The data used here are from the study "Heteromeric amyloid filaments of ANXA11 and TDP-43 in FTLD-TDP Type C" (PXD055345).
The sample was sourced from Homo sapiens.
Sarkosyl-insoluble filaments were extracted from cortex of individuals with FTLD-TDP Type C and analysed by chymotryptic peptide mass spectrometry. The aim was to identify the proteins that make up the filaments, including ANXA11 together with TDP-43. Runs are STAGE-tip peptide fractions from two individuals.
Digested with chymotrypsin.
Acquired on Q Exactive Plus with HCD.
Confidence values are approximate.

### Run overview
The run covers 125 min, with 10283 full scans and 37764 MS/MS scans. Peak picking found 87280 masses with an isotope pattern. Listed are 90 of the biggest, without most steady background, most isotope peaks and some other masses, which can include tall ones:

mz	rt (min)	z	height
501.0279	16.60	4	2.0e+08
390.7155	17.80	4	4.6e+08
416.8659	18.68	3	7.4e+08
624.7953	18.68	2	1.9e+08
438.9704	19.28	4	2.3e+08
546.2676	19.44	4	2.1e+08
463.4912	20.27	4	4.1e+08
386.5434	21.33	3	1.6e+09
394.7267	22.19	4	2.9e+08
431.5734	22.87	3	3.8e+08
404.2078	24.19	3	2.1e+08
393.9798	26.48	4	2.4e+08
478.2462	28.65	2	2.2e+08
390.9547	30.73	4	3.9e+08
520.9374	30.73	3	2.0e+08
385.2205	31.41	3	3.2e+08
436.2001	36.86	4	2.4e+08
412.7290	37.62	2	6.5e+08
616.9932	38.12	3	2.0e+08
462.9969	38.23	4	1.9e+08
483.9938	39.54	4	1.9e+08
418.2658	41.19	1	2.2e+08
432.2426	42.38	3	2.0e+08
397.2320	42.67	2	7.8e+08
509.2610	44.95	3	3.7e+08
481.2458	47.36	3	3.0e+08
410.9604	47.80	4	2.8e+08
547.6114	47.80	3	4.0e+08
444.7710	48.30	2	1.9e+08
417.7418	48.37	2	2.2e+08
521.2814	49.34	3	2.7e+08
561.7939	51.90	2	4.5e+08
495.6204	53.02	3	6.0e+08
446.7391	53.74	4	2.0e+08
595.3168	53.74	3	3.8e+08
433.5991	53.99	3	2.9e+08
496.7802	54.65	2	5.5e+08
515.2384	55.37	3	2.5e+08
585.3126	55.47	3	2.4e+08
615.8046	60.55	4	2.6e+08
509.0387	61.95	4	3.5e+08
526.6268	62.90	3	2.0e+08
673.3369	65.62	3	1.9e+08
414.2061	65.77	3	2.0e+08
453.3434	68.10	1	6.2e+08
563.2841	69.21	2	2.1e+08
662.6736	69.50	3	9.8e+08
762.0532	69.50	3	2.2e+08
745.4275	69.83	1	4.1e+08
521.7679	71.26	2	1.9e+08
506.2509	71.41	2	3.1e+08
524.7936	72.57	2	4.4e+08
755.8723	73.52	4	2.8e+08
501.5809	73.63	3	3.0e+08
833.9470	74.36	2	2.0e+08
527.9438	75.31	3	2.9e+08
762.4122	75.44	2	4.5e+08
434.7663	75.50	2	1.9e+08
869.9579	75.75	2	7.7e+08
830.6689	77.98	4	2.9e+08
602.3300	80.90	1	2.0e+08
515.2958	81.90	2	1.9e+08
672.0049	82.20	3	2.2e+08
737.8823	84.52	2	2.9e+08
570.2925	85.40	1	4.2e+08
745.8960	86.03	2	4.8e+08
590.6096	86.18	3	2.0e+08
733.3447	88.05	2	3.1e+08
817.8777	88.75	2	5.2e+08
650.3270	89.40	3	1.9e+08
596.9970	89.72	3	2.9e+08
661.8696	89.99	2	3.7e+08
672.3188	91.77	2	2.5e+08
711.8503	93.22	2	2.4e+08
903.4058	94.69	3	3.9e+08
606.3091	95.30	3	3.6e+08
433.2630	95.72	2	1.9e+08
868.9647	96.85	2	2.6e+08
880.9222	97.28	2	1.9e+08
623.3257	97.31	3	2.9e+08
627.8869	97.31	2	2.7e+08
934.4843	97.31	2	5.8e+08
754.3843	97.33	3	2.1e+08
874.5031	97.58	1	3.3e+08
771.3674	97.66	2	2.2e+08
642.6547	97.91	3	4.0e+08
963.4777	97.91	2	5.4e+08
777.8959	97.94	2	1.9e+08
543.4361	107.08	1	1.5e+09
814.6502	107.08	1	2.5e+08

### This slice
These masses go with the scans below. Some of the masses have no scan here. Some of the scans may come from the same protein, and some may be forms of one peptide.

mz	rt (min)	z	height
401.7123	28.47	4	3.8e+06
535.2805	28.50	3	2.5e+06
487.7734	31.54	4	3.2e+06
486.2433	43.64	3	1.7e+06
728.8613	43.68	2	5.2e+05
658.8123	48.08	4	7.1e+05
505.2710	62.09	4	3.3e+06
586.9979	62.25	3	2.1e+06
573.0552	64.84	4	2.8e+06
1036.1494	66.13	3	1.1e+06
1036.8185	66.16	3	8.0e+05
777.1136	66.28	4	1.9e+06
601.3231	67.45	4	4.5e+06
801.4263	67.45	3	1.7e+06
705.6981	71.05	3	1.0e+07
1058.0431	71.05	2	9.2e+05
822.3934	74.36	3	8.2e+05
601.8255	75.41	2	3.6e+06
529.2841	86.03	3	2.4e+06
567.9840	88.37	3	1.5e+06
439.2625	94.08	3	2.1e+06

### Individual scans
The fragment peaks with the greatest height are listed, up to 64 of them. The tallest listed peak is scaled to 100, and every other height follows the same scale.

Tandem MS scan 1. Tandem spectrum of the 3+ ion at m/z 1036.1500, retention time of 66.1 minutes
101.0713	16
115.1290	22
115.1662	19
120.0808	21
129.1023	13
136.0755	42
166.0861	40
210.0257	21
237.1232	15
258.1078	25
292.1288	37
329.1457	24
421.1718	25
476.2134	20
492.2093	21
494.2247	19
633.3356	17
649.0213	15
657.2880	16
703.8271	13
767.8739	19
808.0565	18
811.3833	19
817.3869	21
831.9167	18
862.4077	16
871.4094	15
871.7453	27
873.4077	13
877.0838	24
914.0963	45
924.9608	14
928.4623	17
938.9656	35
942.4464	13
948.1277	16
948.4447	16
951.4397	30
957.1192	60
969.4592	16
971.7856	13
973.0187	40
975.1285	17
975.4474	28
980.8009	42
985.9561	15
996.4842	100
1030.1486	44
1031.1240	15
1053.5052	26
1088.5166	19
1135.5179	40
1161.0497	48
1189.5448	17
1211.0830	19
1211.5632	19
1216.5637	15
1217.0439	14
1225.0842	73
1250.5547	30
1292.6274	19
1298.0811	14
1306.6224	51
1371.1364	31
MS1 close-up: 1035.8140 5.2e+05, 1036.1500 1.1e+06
Peak annotations: 166.09 [y1], 237.12 [y2], 494.22 [y4], 657.29 [y5], 985.96 [y17^2+], 633.34 [b5], 1135.52 [b10], 1250.55 [b11], 703.83 [b12^2+], 767.87 [b13^2+], 938.97 [b16^2+], 996.48 [b17^2+], 1053.51 [b18^2+], 1161.05 [b20^2+], 1225.08 [b22^2+], 1306.62 [b23^2+], 476.21 [y4-18], 1088.52 [b19-17^2+], 1216.56 [b22-17^2+], 1030.15 [precursor-17^3+], 258.11 [int QE], 292.13 [int YQ], 329.15 [int QEA], 421.17 [int YQE], 492.21 [int AYQE], 101.07 [imm Q], 120.08 [imm F], 136.08 [imm Y]
Candidate sequences:
- RYLAEVAC(+57.02)GDDRKQTIDNSQGAYQEAF with an M+1 precursor	firm

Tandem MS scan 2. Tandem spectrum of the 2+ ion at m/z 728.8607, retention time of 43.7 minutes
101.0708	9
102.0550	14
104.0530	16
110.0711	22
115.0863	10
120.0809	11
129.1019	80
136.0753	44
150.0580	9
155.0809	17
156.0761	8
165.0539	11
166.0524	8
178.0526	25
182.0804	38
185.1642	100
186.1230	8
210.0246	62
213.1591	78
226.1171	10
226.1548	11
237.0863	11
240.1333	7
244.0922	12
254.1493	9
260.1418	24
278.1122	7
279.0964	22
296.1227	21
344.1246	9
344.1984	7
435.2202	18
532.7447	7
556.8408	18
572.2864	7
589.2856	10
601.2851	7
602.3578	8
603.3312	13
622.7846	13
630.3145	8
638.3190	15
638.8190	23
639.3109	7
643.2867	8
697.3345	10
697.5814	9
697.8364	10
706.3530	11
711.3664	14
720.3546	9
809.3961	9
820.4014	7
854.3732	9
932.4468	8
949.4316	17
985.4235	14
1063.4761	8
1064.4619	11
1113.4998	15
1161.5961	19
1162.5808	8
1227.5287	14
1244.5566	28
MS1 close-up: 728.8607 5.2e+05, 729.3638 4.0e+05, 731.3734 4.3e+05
Peak annotations: 182.08 [y1], 296.12 [y2], 985.42 [y8], 1244.56 [y10], 622.78 [y10^2+], 213.16 [b2], 344.20 [b3], 603.33 [b5], 1161.60 [b10], 638.32 [b11^2+], 278.11 [y2-18], 279.10 [y2-17], 1227.53 [y10-17], 185.16 [a2], 244.09 [int EN], 260.14 [int MK], 102.06 [imm E], 104.05 [imm M], 136.08 [imm Y], 638.82 [b11^2+ isotope]
Candidate sequences:
- VLMKMKETAENY	firm

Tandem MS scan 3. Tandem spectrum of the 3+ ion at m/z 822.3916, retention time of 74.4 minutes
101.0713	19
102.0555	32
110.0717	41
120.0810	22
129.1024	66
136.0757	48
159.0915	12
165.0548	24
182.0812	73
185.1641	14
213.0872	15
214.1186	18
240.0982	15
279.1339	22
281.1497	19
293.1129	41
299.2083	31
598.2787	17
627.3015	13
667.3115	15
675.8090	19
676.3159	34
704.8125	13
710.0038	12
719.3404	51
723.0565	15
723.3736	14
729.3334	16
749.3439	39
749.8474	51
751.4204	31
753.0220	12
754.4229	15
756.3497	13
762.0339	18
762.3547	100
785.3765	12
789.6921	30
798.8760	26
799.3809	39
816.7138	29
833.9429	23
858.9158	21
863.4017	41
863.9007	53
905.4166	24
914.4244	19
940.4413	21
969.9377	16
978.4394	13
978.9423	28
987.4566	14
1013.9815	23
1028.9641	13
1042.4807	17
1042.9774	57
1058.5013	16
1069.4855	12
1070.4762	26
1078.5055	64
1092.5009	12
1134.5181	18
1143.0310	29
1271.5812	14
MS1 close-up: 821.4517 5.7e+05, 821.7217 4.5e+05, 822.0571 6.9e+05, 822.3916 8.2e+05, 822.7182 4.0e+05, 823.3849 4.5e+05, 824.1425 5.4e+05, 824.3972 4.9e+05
Peak annotations: 182.08 [y1], 281.15 [y2], 214.12 [b2], 675.81 [b13^2+], 749.34 [b14^2+], 798.88 [b15^2+], 863.40 [b16^2+], 978.44 [b18^2+], 1042.48 [b19^2+], 905.42 [b17-17^2+], 969.94 [b18-17^2+], 101.07 [imm Q], 102.06 [imm E], 110.07 [imm H], 120.08 [imm F], 136.08 [imm Y], 676.32 [b13^2+ isotope], 749.85 [b14^2+ isotope], 799.38 [b15^2+ isotope], 863.90 [b16^2+ isotope], 978.94 [b18^2+ isotope], 1042.98 [b19^2+ isotope]
Candidate sequences:
- NVRGTNDDGHVANFVETEQVVY with an M+2 precursor	good

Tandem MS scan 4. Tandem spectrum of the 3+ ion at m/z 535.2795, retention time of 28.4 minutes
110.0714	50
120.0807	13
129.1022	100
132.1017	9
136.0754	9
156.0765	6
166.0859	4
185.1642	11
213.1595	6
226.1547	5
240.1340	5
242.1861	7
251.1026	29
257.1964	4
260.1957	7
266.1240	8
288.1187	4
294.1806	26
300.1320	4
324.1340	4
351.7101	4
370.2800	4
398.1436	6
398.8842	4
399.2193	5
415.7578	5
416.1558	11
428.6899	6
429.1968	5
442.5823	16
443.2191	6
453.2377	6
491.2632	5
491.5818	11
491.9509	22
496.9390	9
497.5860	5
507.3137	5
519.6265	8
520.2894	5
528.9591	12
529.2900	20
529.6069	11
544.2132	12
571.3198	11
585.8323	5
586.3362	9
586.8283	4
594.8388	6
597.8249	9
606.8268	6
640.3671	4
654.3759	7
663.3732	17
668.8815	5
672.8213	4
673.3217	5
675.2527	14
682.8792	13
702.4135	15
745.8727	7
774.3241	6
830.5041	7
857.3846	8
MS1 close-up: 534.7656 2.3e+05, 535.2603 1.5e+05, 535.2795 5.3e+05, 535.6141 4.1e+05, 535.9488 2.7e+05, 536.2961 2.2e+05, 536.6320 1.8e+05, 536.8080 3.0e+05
Peak annotations: 132.10 [y1], 260.20 [y2], 702.41 [y7], 351.71 [y7^2+], 830.50 [y8], 415.76 [y8^2+], 594.84 [y11^2+], 663.37 [y12^2+], 442.58 [y12^3+], 496.94 [y13^3+], 416.16 [b3], 544.21 [b4], 675.25 [b5], 774.32 [b6], 672.82 [b12^2+], 242.19 [y2-18], 585.83 [y11-18^2+], 398.14 [b3-18], 251.10 [a2], 529.61 [precursor-17^3+], 110.07 [imm H], 136.08 [imm Y], 673.32 [b12^2+ isotope]
Candidate sequences:
- DYHQMVKGGKAEKL	firm

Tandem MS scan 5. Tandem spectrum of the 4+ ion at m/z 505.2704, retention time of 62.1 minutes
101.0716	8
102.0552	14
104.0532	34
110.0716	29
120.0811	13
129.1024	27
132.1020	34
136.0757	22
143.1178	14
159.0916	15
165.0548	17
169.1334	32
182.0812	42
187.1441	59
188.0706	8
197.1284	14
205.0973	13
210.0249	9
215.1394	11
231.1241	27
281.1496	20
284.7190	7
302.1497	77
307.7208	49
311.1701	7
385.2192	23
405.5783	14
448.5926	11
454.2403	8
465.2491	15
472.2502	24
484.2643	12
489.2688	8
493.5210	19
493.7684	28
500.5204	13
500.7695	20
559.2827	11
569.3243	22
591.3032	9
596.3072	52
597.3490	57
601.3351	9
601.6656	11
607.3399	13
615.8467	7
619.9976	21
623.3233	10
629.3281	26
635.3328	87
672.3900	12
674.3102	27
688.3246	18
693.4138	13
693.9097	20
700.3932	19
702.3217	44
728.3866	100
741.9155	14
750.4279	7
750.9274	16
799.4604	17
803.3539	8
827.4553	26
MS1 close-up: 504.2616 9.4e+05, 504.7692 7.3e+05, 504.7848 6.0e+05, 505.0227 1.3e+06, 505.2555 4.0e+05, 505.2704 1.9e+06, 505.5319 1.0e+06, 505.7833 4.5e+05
Peak annotations: 132.10 [y1], 307.72 [y5^2+], 405.58 [y10^3+], 672.39 [y11^2+], 448.59 [y11^3+], 385.22 [b3], 472.25 [b4], 559.28 [b5], 674.31 [b6], 803.35 [b7], 702.32 [b12^2+], 596.31 [b15^3+], 629.33 [b16^3+], 454.24 [b4-18], 500.52 [precursor-18^4+], 500.77 [precursor-17^4+], 102.06 [imm E]
Candidate sequences:
- RIDSSDEDRISEVRKVL with an M+1 precursor	good

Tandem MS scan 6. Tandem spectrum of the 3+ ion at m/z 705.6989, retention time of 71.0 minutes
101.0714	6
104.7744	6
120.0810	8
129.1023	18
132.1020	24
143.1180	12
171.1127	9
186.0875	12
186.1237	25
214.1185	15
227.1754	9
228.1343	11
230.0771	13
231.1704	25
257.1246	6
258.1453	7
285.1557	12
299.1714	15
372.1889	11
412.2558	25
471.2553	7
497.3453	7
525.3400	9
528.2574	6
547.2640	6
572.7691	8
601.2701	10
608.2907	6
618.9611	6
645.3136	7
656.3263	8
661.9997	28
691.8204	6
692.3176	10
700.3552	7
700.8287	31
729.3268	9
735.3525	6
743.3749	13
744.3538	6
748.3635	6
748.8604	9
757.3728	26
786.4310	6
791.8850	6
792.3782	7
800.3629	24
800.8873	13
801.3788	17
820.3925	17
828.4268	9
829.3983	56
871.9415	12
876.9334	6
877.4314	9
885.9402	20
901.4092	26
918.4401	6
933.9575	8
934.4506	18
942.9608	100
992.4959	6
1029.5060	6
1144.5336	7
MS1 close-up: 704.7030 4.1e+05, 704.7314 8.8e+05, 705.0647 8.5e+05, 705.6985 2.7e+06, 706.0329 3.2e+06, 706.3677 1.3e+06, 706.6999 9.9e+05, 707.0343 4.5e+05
Peak annotations: 132.10 [y1], 231.17 [y2], 230.08 [b2], 601.27 [b5], 729.33 [b6], 800.36 [b7], 901.41 [b8], 1029.51 [b9], 1144.53 [b10], 572.77 [b10^2+], 608.29 [b11^2+], 700.83 [b13^2+], 757.37 [b14^2+], 800.89 [b15^2+], 829.40 [b16^2+], 885.94 [b17^2+], 942.96 [b18^2+], 992.50 [b19^2+], 691.82 [b13-18^2+], 692.32 [b13-17^2+], 748.36 [b14-18^2+], 748.86 [b14-17^2+], 791.89 [b15-18^2+], 792.38 [b15-17^2+], 820.39 [b16-18^2+], 876.93 [b17-18^2+], 877.43 [b17-17^2+], 933.96 [b18-18^2+], 934.45 [b18-17^2+], 143.12 [int GL-28], 171.11 [int GL], 186.09 [int GQ], 186.12 [int NV-28], 214.12 [int NV], 228.13 [int LN], 257.12 [int AGQ], 258.15 [int ISG], 285.16 [int GLN], 299.17 [int GQI], 372.19 [int KDAG], 101.07 [imm Q]
Candidate sequences:
- NDSQRQATKDAGQISGLNVL	firm

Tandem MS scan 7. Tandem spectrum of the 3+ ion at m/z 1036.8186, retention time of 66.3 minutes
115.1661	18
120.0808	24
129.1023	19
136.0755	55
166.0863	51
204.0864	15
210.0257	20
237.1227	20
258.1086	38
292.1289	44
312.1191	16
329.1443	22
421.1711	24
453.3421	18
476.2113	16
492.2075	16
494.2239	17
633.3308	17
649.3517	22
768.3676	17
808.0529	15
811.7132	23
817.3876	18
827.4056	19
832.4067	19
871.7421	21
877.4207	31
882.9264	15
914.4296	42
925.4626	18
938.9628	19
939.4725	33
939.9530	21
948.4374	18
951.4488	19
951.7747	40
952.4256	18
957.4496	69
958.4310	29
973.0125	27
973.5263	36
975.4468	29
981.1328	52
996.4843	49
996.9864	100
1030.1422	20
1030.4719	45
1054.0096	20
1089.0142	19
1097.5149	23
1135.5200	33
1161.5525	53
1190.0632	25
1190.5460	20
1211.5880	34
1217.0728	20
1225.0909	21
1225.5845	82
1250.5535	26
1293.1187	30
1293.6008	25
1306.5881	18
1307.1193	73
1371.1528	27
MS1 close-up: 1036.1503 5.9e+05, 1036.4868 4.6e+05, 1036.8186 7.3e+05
Peak annotations: 166.09 [y1], 237.12 [y2], 494.22 [y4], 633.33 [b5], 1135.52 [b10], 1250.55 [b11], 832.41 [b14^2+], 882.93 [b15^2+], 939.47 [b16^2+], 996.99 [b17^2+], 1054.01 [b18^2+], 1097.51 [b19^2+], 1161.55 [b20^2+], 1190.06 [b21^2+], 1225.58 [b22^2+], 1307.12 [b23^2+], 1371.15 [b24^2+], 476.21 [y4-18], 1089.01 [b19-17^2+], 1217.07 [b22-17^2+], 1030.14 [precursor-18^3+], 1030.47 [precursor-17^3+], 258.11 [int QE], 292.13 [int YQ], 120.08 [imm F], 136.08 [imm Y]
Candidate sequences:
- RYLAEVAC(+57.02)GDDRKQ(+0.98)TIDNSQGAYQEAF with an M+2 precursor	tentative
- RYLAEVAC(+57.02)GDDRKQTIDN(+0.98)SQGAYQEAF with an M+2 precursor	tentative

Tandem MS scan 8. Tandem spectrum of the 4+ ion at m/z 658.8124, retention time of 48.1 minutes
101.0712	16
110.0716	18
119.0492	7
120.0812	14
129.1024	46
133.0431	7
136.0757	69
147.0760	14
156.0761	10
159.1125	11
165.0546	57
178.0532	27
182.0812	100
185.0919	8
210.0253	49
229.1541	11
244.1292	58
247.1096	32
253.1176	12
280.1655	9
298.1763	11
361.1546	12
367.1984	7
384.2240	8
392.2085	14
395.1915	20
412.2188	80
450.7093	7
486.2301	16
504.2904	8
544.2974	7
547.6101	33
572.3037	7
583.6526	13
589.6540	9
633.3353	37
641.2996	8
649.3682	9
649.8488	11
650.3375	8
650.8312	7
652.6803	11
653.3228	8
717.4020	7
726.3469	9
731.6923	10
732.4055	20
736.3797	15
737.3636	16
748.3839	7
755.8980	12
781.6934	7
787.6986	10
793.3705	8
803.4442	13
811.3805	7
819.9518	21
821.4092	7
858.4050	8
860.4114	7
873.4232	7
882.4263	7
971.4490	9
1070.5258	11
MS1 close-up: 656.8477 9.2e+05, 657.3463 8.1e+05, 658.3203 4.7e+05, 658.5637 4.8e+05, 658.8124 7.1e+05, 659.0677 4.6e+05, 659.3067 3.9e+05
Peak annotations: 182.08 [y1], 253.12 [y2], 504.29 [b4], 633.34 [b5], 732.41 [b6], 803.44 [b7], 882.43 [b15^2+], 731.69 [b19^3+], 793.37 [b21^3+], 873.42 [b15-18^2+], 101.07 [imm Q], 133.04 [imm C(cam)], 136.08 [imm Y]
Candidate sequences:
- RYLAEVAC(+57.02)GDDRKQTIDNSQGAY with an M+2 precursor	good

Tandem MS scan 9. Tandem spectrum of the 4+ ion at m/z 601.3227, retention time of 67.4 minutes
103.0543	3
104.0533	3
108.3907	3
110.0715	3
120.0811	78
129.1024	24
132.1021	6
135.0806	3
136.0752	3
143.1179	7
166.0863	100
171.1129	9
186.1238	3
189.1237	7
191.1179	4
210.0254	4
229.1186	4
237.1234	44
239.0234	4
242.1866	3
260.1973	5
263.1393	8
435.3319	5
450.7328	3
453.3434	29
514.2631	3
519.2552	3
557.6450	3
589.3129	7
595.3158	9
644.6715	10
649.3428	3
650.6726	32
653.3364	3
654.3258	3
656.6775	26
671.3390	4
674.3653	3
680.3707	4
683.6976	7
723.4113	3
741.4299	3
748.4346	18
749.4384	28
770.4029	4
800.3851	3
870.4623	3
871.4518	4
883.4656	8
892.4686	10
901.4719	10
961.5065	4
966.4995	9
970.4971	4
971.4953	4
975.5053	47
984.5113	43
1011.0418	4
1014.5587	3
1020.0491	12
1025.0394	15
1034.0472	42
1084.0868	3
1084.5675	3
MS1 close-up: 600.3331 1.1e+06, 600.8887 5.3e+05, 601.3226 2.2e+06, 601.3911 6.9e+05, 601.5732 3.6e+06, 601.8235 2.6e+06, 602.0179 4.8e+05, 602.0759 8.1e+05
Peak annotations: 166.09 [y1], 237.12 [y2], 514.26 [b5], 741.43 [b7], 649.34 [b12^2+], 892.47 [b17^2+], 595.32 [b17^3+], 984.51 [b19^2+], 656.68 [b19^3+], 1034.05 [b20^2+], 723.41 [b7-18], 883.47 [b17-18^2+], 975.51 [b19-18^2+], 1025.04 [b20-18^2+], 143.12 [int VA-28], 171.11 [int VA], 186.12 [int GK], 120.08 [imm F]
Candidate sequences:
- EGKQAKVLENAEGARTTPSVVAF	good

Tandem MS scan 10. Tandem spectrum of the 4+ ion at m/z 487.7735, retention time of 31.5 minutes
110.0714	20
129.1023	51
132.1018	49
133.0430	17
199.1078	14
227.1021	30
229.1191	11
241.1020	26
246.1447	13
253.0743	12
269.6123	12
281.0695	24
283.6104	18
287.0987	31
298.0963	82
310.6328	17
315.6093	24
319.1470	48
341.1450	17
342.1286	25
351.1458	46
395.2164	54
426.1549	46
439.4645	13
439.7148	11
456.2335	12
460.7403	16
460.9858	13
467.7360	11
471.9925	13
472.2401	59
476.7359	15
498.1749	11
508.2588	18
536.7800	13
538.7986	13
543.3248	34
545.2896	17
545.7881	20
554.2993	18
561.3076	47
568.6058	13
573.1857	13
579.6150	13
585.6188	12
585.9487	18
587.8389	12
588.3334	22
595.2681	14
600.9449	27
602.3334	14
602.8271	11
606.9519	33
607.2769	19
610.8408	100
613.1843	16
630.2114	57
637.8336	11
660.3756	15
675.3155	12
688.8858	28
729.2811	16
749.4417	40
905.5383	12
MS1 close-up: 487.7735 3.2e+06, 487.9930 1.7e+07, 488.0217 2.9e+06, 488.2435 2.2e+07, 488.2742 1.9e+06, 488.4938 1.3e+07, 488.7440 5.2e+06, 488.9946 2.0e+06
Peak annotations: 132.10 [y1], 543.32 [b5], 637.83 [y11-18^2+]
Candidate sequences:
- RVISSIEQKTDTSDKKL	tentative

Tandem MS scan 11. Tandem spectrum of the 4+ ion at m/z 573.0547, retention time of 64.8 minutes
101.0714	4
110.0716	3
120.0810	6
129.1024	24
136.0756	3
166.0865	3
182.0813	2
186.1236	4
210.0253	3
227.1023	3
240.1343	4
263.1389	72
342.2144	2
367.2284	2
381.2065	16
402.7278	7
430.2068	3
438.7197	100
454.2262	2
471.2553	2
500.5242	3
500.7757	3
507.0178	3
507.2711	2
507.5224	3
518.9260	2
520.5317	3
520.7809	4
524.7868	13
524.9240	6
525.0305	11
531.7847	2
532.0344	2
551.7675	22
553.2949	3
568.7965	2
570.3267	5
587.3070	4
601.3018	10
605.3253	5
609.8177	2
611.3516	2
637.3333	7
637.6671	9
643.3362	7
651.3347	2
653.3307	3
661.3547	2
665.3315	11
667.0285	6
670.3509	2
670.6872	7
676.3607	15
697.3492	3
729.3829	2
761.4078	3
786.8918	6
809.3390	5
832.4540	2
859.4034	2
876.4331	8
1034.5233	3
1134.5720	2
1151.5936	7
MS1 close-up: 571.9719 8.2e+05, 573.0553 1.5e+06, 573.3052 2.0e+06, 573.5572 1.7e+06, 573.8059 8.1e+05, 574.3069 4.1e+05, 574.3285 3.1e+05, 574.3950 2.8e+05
Peak annotations: 166.09 [y1], 263.14 [y2], 832.45 [y7], 761.41 [b6], 381.21 [b6^2+], 876.43 [b7], 438.72 [b7^2+], 551.77 [b9^2+], 601.30 [b10^2+], 665.33 [b11^2+], 729.38 [b12^2+], 786.89 [b13^2+], 605.33 [b15^3+], 643.34 [b16^3+], 676.36 [b17^3+], 859.40 [b7-17], 430.21 [b7-17^2+], 568.80 [precursor-17^4+], 227.10 [int PE], 342.21 [int KNV], 454.23 [int PEVQ], 471.26 [int VQKD], 697.35 [int PEVQKD], 101.07 [imm Q], 120.08 [imm F], 136.08 [imm Y]
Candidate sequences:
- IGRRYDDPEVQKDIKNVPF	firm

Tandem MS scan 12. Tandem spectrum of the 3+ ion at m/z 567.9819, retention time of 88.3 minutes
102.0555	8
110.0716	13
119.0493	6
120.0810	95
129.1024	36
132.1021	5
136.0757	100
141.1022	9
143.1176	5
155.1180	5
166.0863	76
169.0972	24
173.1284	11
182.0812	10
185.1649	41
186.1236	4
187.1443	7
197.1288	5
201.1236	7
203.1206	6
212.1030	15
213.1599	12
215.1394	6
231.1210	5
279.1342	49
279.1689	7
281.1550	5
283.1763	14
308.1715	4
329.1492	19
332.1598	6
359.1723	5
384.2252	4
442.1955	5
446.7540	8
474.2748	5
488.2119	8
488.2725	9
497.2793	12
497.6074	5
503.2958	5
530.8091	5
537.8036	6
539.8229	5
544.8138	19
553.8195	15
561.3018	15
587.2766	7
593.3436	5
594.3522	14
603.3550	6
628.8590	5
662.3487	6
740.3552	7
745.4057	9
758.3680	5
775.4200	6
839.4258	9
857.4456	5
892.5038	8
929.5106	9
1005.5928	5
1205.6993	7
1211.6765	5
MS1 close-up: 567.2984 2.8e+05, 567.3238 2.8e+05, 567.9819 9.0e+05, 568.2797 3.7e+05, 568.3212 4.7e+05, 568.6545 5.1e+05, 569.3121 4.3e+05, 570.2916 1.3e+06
Peak annotations: 166.09 [y1], 329.15 [y2], 308.17 [b3], 892.50 [b9], 446.75 [b9^2+], 1005.59 [b10], 503.30 [b10^2+], 553.82 [b11^2+], 1205.70 [b12], 603.36 [b12^2+], 775.42 [b8-18], 544.81 [b11-18^2+], 594.35 [b12-18^2+], 143.12 [a2], 141.10 [int PA-28], 169.10 [int PA], 173.13 [int TV-28], 185.16 [int VI-28], 187.14 [int IT-28], 197.13 [int VP], 201.12 [int TV], 213.16 [int VI], 215.14 [int IT], 332.16 [int PAY], 110.07 [imm H], 120.08 [imm F], 136.08 [imm Y]
Candidate sequences:
- LGHTAKNAVITVPAYF	good

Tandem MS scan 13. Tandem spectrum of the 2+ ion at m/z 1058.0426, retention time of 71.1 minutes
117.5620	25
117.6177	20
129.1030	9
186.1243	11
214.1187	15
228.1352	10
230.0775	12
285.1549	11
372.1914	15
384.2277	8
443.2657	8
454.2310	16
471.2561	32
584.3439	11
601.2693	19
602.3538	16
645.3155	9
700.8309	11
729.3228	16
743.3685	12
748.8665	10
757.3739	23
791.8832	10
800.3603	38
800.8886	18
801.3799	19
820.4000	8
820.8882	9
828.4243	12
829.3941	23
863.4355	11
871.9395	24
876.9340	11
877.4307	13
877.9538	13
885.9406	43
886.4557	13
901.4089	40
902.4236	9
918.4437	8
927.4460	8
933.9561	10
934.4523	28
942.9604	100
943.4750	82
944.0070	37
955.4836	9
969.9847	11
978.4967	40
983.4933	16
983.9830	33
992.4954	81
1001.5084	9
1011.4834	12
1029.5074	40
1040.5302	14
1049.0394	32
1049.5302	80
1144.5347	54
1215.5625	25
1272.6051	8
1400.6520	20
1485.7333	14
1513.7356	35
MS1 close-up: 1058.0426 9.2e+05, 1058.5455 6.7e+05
The same neutral mass as scan 6, at another charge and at about the same time. Shared peaks include scan 6's b10, b13^2+, b14^2+, b15^2+, b16^2+, b17^2+, b18^2+ and b19^2+.
Peak annotations: 602.35 [y6], 230.08 [b2], 601.27 [b5], 729.32 [b6], 800.36 [b7], 901.41 [b8], 1029.51 [b9], 1144.53 [b10], 1215.56 [b11], 1272.61 [b12], 1400.65 [b13], 700.83 [b13^2+], 1513.74 [b14], 757.37 [b14^2+], 800.89 [b15^2+], 829.39 [b16^2+], 885.94 [b17^2+], 942.96 [b18^2+], 992.50 [b19^2+], 584.34 [y6-18], 748.87 [b14-17^2+], 791.88 [b15-18^2+], 820.40 [b16-18^2+], 820.89 [b16-17^2+], 876.93 [b17-18^2+], 877.43 [b17-17^2+], 933.96 [b18-18^2+], 934.45 [b18-17^2+], 983.49 [b19-18^2+], 983.98 [b19-17^2+], 1001.51 [a9], 1485.73 [a14], 1049.04 [precursor-18^2+], 1049.53 [precursor-17^2+], 186.12 [int NV-28], 214.12 [int NV], 228.14 [int LN], 285.15 [int GLN]
Candidate sequences:
- NDSQRQATKDAGQISGLNVL	firm

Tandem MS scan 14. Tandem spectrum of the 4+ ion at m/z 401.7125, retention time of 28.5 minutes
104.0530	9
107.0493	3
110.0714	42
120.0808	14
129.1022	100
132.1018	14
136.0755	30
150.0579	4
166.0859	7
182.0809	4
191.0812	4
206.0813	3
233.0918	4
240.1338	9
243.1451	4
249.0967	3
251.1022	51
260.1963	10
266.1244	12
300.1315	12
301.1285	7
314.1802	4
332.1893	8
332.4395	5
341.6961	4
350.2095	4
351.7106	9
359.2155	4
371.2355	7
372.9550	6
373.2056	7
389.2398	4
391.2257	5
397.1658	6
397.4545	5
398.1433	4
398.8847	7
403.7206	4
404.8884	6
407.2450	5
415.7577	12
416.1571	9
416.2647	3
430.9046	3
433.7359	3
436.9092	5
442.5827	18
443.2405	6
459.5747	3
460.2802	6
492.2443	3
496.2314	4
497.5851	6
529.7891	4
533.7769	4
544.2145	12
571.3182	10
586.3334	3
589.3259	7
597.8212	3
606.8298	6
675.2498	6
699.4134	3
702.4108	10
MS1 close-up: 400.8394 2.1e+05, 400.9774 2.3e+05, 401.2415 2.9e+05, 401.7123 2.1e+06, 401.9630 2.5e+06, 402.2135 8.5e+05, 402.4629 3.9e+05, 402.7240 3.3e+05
Same neutral mass as scan 4, in a different charge state and at about the same time. Recurring here: that scan's b4, b5, y1, y2, y7, y7^2+, y8^2+ and y12^3+.
Peak annotations: 132.10 [y1], 260.20 [y2], 389.24 [y3], 460.28 [y4], 702.41 [y7], 351.71 [y7^2+], 415.76 [y8^2+], 442.58 [y12^3+], 332.19 [y12^4+], 372.96 [y13^4+], 416.16 [b3], 544.21 [b4], 675.25 [b5], 407.25 [y8-17^2+], 586.33 [y11-17^2+], 398.14 [b3-18], 251.10 [a2], 397.45 [precursor-17^4+], 243.15 [int KGG], 266.12 [int HQ], 301.13 [int YH], 314.18 [int GGKA], 397.17 [int HQM], 496.23 [int HQMV], 104.05 [imm M], 110.07 [imm H], 136.08 [imm Y], 332.44 [y12^4+ isotope], 373.21 [y13^4+ isotope]
Candidate sequences:
- DYHQMVKGGKAEKL	firm

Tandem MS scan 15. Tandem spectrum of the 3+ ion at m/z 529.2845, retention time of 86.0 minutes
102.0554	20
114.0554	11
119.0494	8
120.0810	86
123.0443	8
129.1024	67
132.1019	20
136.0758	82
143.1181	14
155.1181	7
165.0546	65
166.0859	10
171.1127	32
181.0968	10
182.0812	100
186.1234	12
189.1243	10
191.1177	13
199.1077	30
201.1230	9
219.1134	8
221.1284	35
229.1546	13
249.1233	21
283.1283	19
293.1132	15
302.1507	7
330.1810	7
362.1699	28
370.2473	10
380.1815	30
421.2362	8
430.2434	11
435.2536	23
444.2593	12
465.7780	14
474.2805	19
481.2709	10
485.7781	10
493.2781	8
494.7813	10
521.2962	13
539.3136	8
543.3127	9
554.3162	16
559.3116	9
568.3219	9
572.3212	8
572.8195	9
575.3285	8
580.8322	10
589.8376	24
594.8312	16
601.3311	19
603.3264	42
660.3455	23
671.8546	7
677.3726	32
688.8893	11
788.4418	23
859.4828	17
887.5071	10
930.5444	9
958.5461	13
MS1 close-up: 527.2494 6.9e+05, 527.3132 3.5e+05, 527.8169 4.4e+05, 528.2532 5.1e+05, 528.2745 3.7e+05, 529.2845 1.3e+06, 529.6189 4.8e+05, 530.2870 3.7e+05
Peak annotations: 182.08 [y1], 283.13 [y2], 380.18 [y3], 474.28 [b4], 603.33 [b5], 660.35 [b6], 788.44 [b7], 887.51 [b8], 444.26 [b8^2+], 494.78 [b9^2+], 568.32 [b10^2+], 362.17 [y3-18], 435.25 [b8-18^2+], 485.78 [b9-18^2+], 559.31 [b10-18^2+], 594.83 [b11-18^2+], 575.33 [a5], 171.11 [int PT-28], 181.10 [int PT-18], 186.12 [int GK], 191.12 [int FA-28], 199.11 [int PT], 201.12 [int VT], 219.11 [int FA], 221.13 [int TF-28], 249.12 [int TF], 102.06 [imm E], 120.08 [imm F], 136.08 [imm Y]
Candidate sequences:
- RGFLEGKVTFAPTY	firm

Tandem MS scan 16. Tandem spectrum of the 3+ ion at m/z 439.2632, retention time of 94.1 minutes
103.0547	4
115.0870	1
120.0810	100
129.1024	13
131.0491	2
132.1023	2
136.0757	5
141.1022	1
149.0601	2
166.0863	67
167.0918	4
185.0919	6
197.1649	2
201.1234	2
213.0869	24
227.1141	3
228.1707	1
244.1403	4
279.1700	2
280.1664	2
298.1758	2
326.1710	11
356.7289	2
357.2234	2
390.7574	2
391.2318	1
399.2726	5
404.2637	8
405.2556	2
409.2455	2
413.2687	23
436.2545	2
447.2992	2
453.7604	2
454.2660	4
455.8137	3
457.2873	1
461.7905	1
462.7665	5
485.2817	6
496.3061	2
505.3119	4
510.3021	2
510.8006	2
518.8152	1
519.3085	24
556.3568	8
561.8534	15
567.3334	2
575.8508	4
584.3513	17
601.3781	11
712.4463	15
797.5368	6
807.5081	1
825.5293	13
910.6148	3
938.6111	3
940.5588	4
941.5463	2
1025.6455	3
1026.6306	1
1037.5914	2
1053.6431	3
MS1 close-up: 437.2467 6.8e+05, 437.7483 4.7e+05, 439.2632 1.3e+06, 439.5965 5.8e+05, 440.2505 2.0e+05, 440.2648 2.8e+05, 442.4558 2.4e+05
Peak annotations: 166.09 [y1], 279.17 [y2], 244.14 [b2], 357.22 [b3], 485.28 [b4], 584.35 [b5], 712.45 [b6], 356.73 [b6^2+], 825.53 [b7], 413.27 [b7^2+], 461.79 [b8^2+], 519.31 [b9^2+], 575.85 [b10^2+], 941.55 [y8-18], 227.11 [b2-17], 404.26 [b7-18^2+], 510.30 [b9-18^2+], 510.80 [b9-17^2+], 457.29 [a4], 556.36 [a5], 797.54 [a7], 185.09 [int PD-28], 213.09 [int PD], 228.17 [int VK], 326.17 [int IPD], 454.27 [int KIPD], 120.08 [imm F], 167.09 [y1 isotope]
Candidate sequences:
- SRLQVKIPDLF	firm

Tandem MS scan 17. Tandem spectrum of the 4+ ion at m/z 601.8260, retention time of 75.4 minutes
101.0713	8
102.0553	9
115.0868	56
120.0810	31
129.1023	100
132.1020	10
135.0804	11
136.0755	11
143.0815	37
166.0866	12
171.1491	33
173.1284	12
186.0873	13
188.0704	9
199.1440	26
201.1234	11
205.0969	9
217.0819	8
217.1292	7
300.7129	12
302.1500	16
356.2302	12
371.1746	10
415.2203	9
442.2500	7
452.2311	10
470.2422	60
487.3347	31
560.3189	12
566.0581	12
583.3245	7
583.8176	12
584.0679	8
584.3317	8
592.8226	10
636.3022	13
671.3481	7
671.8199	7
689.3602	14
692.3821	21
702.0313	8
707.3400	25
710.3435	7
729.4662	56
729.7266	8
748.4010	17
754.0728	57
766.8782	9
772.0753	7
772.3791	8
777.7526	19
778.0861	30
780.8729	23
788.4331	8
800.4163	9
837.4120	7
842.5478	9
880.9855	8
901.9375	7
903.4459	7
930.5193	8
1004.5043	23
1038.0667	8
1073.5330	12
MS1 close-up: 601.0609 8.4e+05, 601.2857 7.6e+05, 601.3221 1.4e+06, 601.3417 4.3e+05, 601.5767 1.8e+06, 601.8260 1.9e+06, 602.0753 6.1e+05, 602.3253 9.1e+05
Peak annotations: 132.10 [y1], 487.33 [y4], 300.71 [y5^2+], 729.47 [y6], 842.55 [y7], 880.99 [y14^2+], 930.52 [y15^2+], 1038.07 [y17^2+], 692.38 [y17^3+], 754.07 [y19^3+], 777.75 [y20^3+], 143.08 [b2], 707.34 [b13^2+], 780.87 [b14^2+], 837.41 [b15^2+], 901.94 [b16^2+], 356.23 [y6-18^2+], 115.09 [a2], 186.09 [int GQ], 101.07 [imm Q], 102.06 [imm E], 120.08 [imm F], 778.09 [y20^3+ isotope]
Candidate sequences:
- AAGQSQVKERNEDFIEIARKL with an M+2 precursor	firm

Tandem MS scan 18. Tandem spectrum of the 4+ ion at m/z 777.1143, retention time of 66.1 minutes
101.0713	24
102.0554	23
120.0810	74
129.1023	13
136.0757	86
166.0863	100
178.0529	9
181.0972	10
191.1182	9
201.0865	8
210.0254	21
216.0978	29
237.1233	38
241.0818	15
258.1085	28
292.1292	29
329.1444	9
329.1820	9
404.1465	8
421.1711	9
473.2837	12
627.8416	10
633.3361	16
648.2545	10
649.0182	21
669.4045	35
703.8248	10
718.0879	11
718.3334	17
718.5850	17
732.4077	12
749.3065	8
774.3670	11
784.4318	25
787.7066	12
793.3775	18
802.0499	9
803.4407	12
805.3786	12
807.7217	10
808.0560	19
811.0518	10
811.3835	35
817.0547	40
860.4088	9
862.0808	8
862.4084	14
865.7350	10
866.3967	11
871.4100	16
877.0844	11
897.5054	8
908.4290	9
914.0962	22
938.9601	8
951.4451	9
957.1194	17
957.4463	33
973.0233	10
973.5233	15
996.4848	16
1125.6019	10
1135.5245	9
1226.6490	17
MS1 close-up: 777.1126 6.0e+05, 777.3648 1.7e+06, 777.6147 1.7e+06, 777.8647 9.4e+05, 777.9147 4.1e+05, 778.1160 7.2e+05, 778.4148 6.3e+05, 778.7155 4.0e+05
Peak annotations: 166.09 [y1], 237.12 [y2], 633.34 [b5], 732.41 [b6], 803.44 [b7], 1135.52 [b10], 703.82 [b12^2+], 996.48 [b17^2+], 774.37 [b20^3+], 793.38 [b21^3+], 817.05 [b22^3+], 871.41 [b23^3+], 914.10 [b24^3+], 957.12 [b25^3+], 201.09 [int AE], 216.10 [int SQ], 258.11 [int QE], 292.13 [int YQ], 329.14 [int QEA], 421.17 [int YQE], 101.07 [imm Q], 102.06 [imm E], 120.08 [imm F], 136.08 [imm Y], 957.45 [b25^3+ isotope]
Candidate sequences:
- RYLAEVAC(+57.02)GDDRKQTIDNSQGAYQEAF	firm

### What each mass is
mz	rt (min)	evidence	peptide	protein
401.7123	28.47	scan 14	DYHQMVKGGKAEKL	SYNJ1
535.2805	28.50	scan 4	DYHQMVKGGKAEKL	SYNJ1
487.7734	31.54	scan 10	RVISSIEQKTDTSDKKL (uncertain)	YWHAQ, if the peptide is right
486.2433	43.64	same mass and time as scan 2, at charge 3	VLMKMKETAENY	HSPA9
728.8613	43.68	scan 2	VLMKMKETAENY	HSPA9
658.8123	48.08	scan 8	RYLAEVAC(+57.02)GDDRKQTIDNSQGAY with an M+2 precursor	YWHAQ
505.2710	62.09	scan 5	RIDSSDEDRISEVRKVL with an M+1 precursor	SYNJ1
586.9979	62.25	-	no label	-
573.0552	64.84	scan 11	IGRRYDDPEVQKDIKNVPF	HSPA9
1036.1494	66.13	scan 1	RYLAEVAC(+57.02)GDDRKQTIDNSQGAYQEAF with an M+1 precursor	YWHAQ
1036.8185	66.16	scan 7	RYLAEVAC(+57.02)GDDRKQ(+0.98)TIDNSQGAYQEAF with an M+2 precursor (uncertain)	YWHAQ
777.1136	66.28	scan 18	RYLAEVAC(+57.02)GDDRKQTIDNSQGAYQEAF	YWHAQ
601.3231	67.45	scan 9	EGKQAKVLENAEGARTTPSVVAF	HSPA9
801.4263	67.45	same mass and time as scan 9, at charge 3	EGKQAKVLENAEGARTTPSVVAF	HSPA9
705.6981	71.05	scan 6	NDSQRQATKDAGQISGLNVL	HSPA9
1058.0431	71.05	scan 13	NDSQRQATKDAGQISGLNVL	HSPA9
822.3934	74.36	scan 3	NVRGTNDDGHVANFVETEQVVY with an M+2 precursor	SYNJ1
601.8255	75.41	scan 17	AAGQSQVKERNEDFIEIARKL with an M+2 precursor	SYNJ1
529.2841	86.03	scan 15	RGFLEGKVTFAPTY	SYNJ1
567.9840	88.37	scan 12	LGHTAKNAVITVPAYF	HSPA9
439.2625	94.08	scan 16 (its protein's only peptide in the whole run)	SRLQVKIPDLF	FN3K (rests on one peptide)

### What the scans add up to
- Scans 1, 7, 8 and 18: 2 peptides of 14-3-3 protein theta (YWHAQ, P27348). These scans cover residues 127-153 of its 245 residues. Scan 10 may belong here too.
- Scans 2, 6, 9, 11, 12 and 13: 5 peptides of Stress-70 protein, mitochondrial (HSPA9, P38646). These scans cover residues 71-93, 124-142 and 170-217 of its 679 residues.
- Scans 3, 4, 5, 14, 15 and 17: 5 peptides of Synaptojanin-1 (SYNJ1, O43426). These scans cover residues 107-123, 217-238, 334-347, 691-711 and 771-784 of its 1573 residues.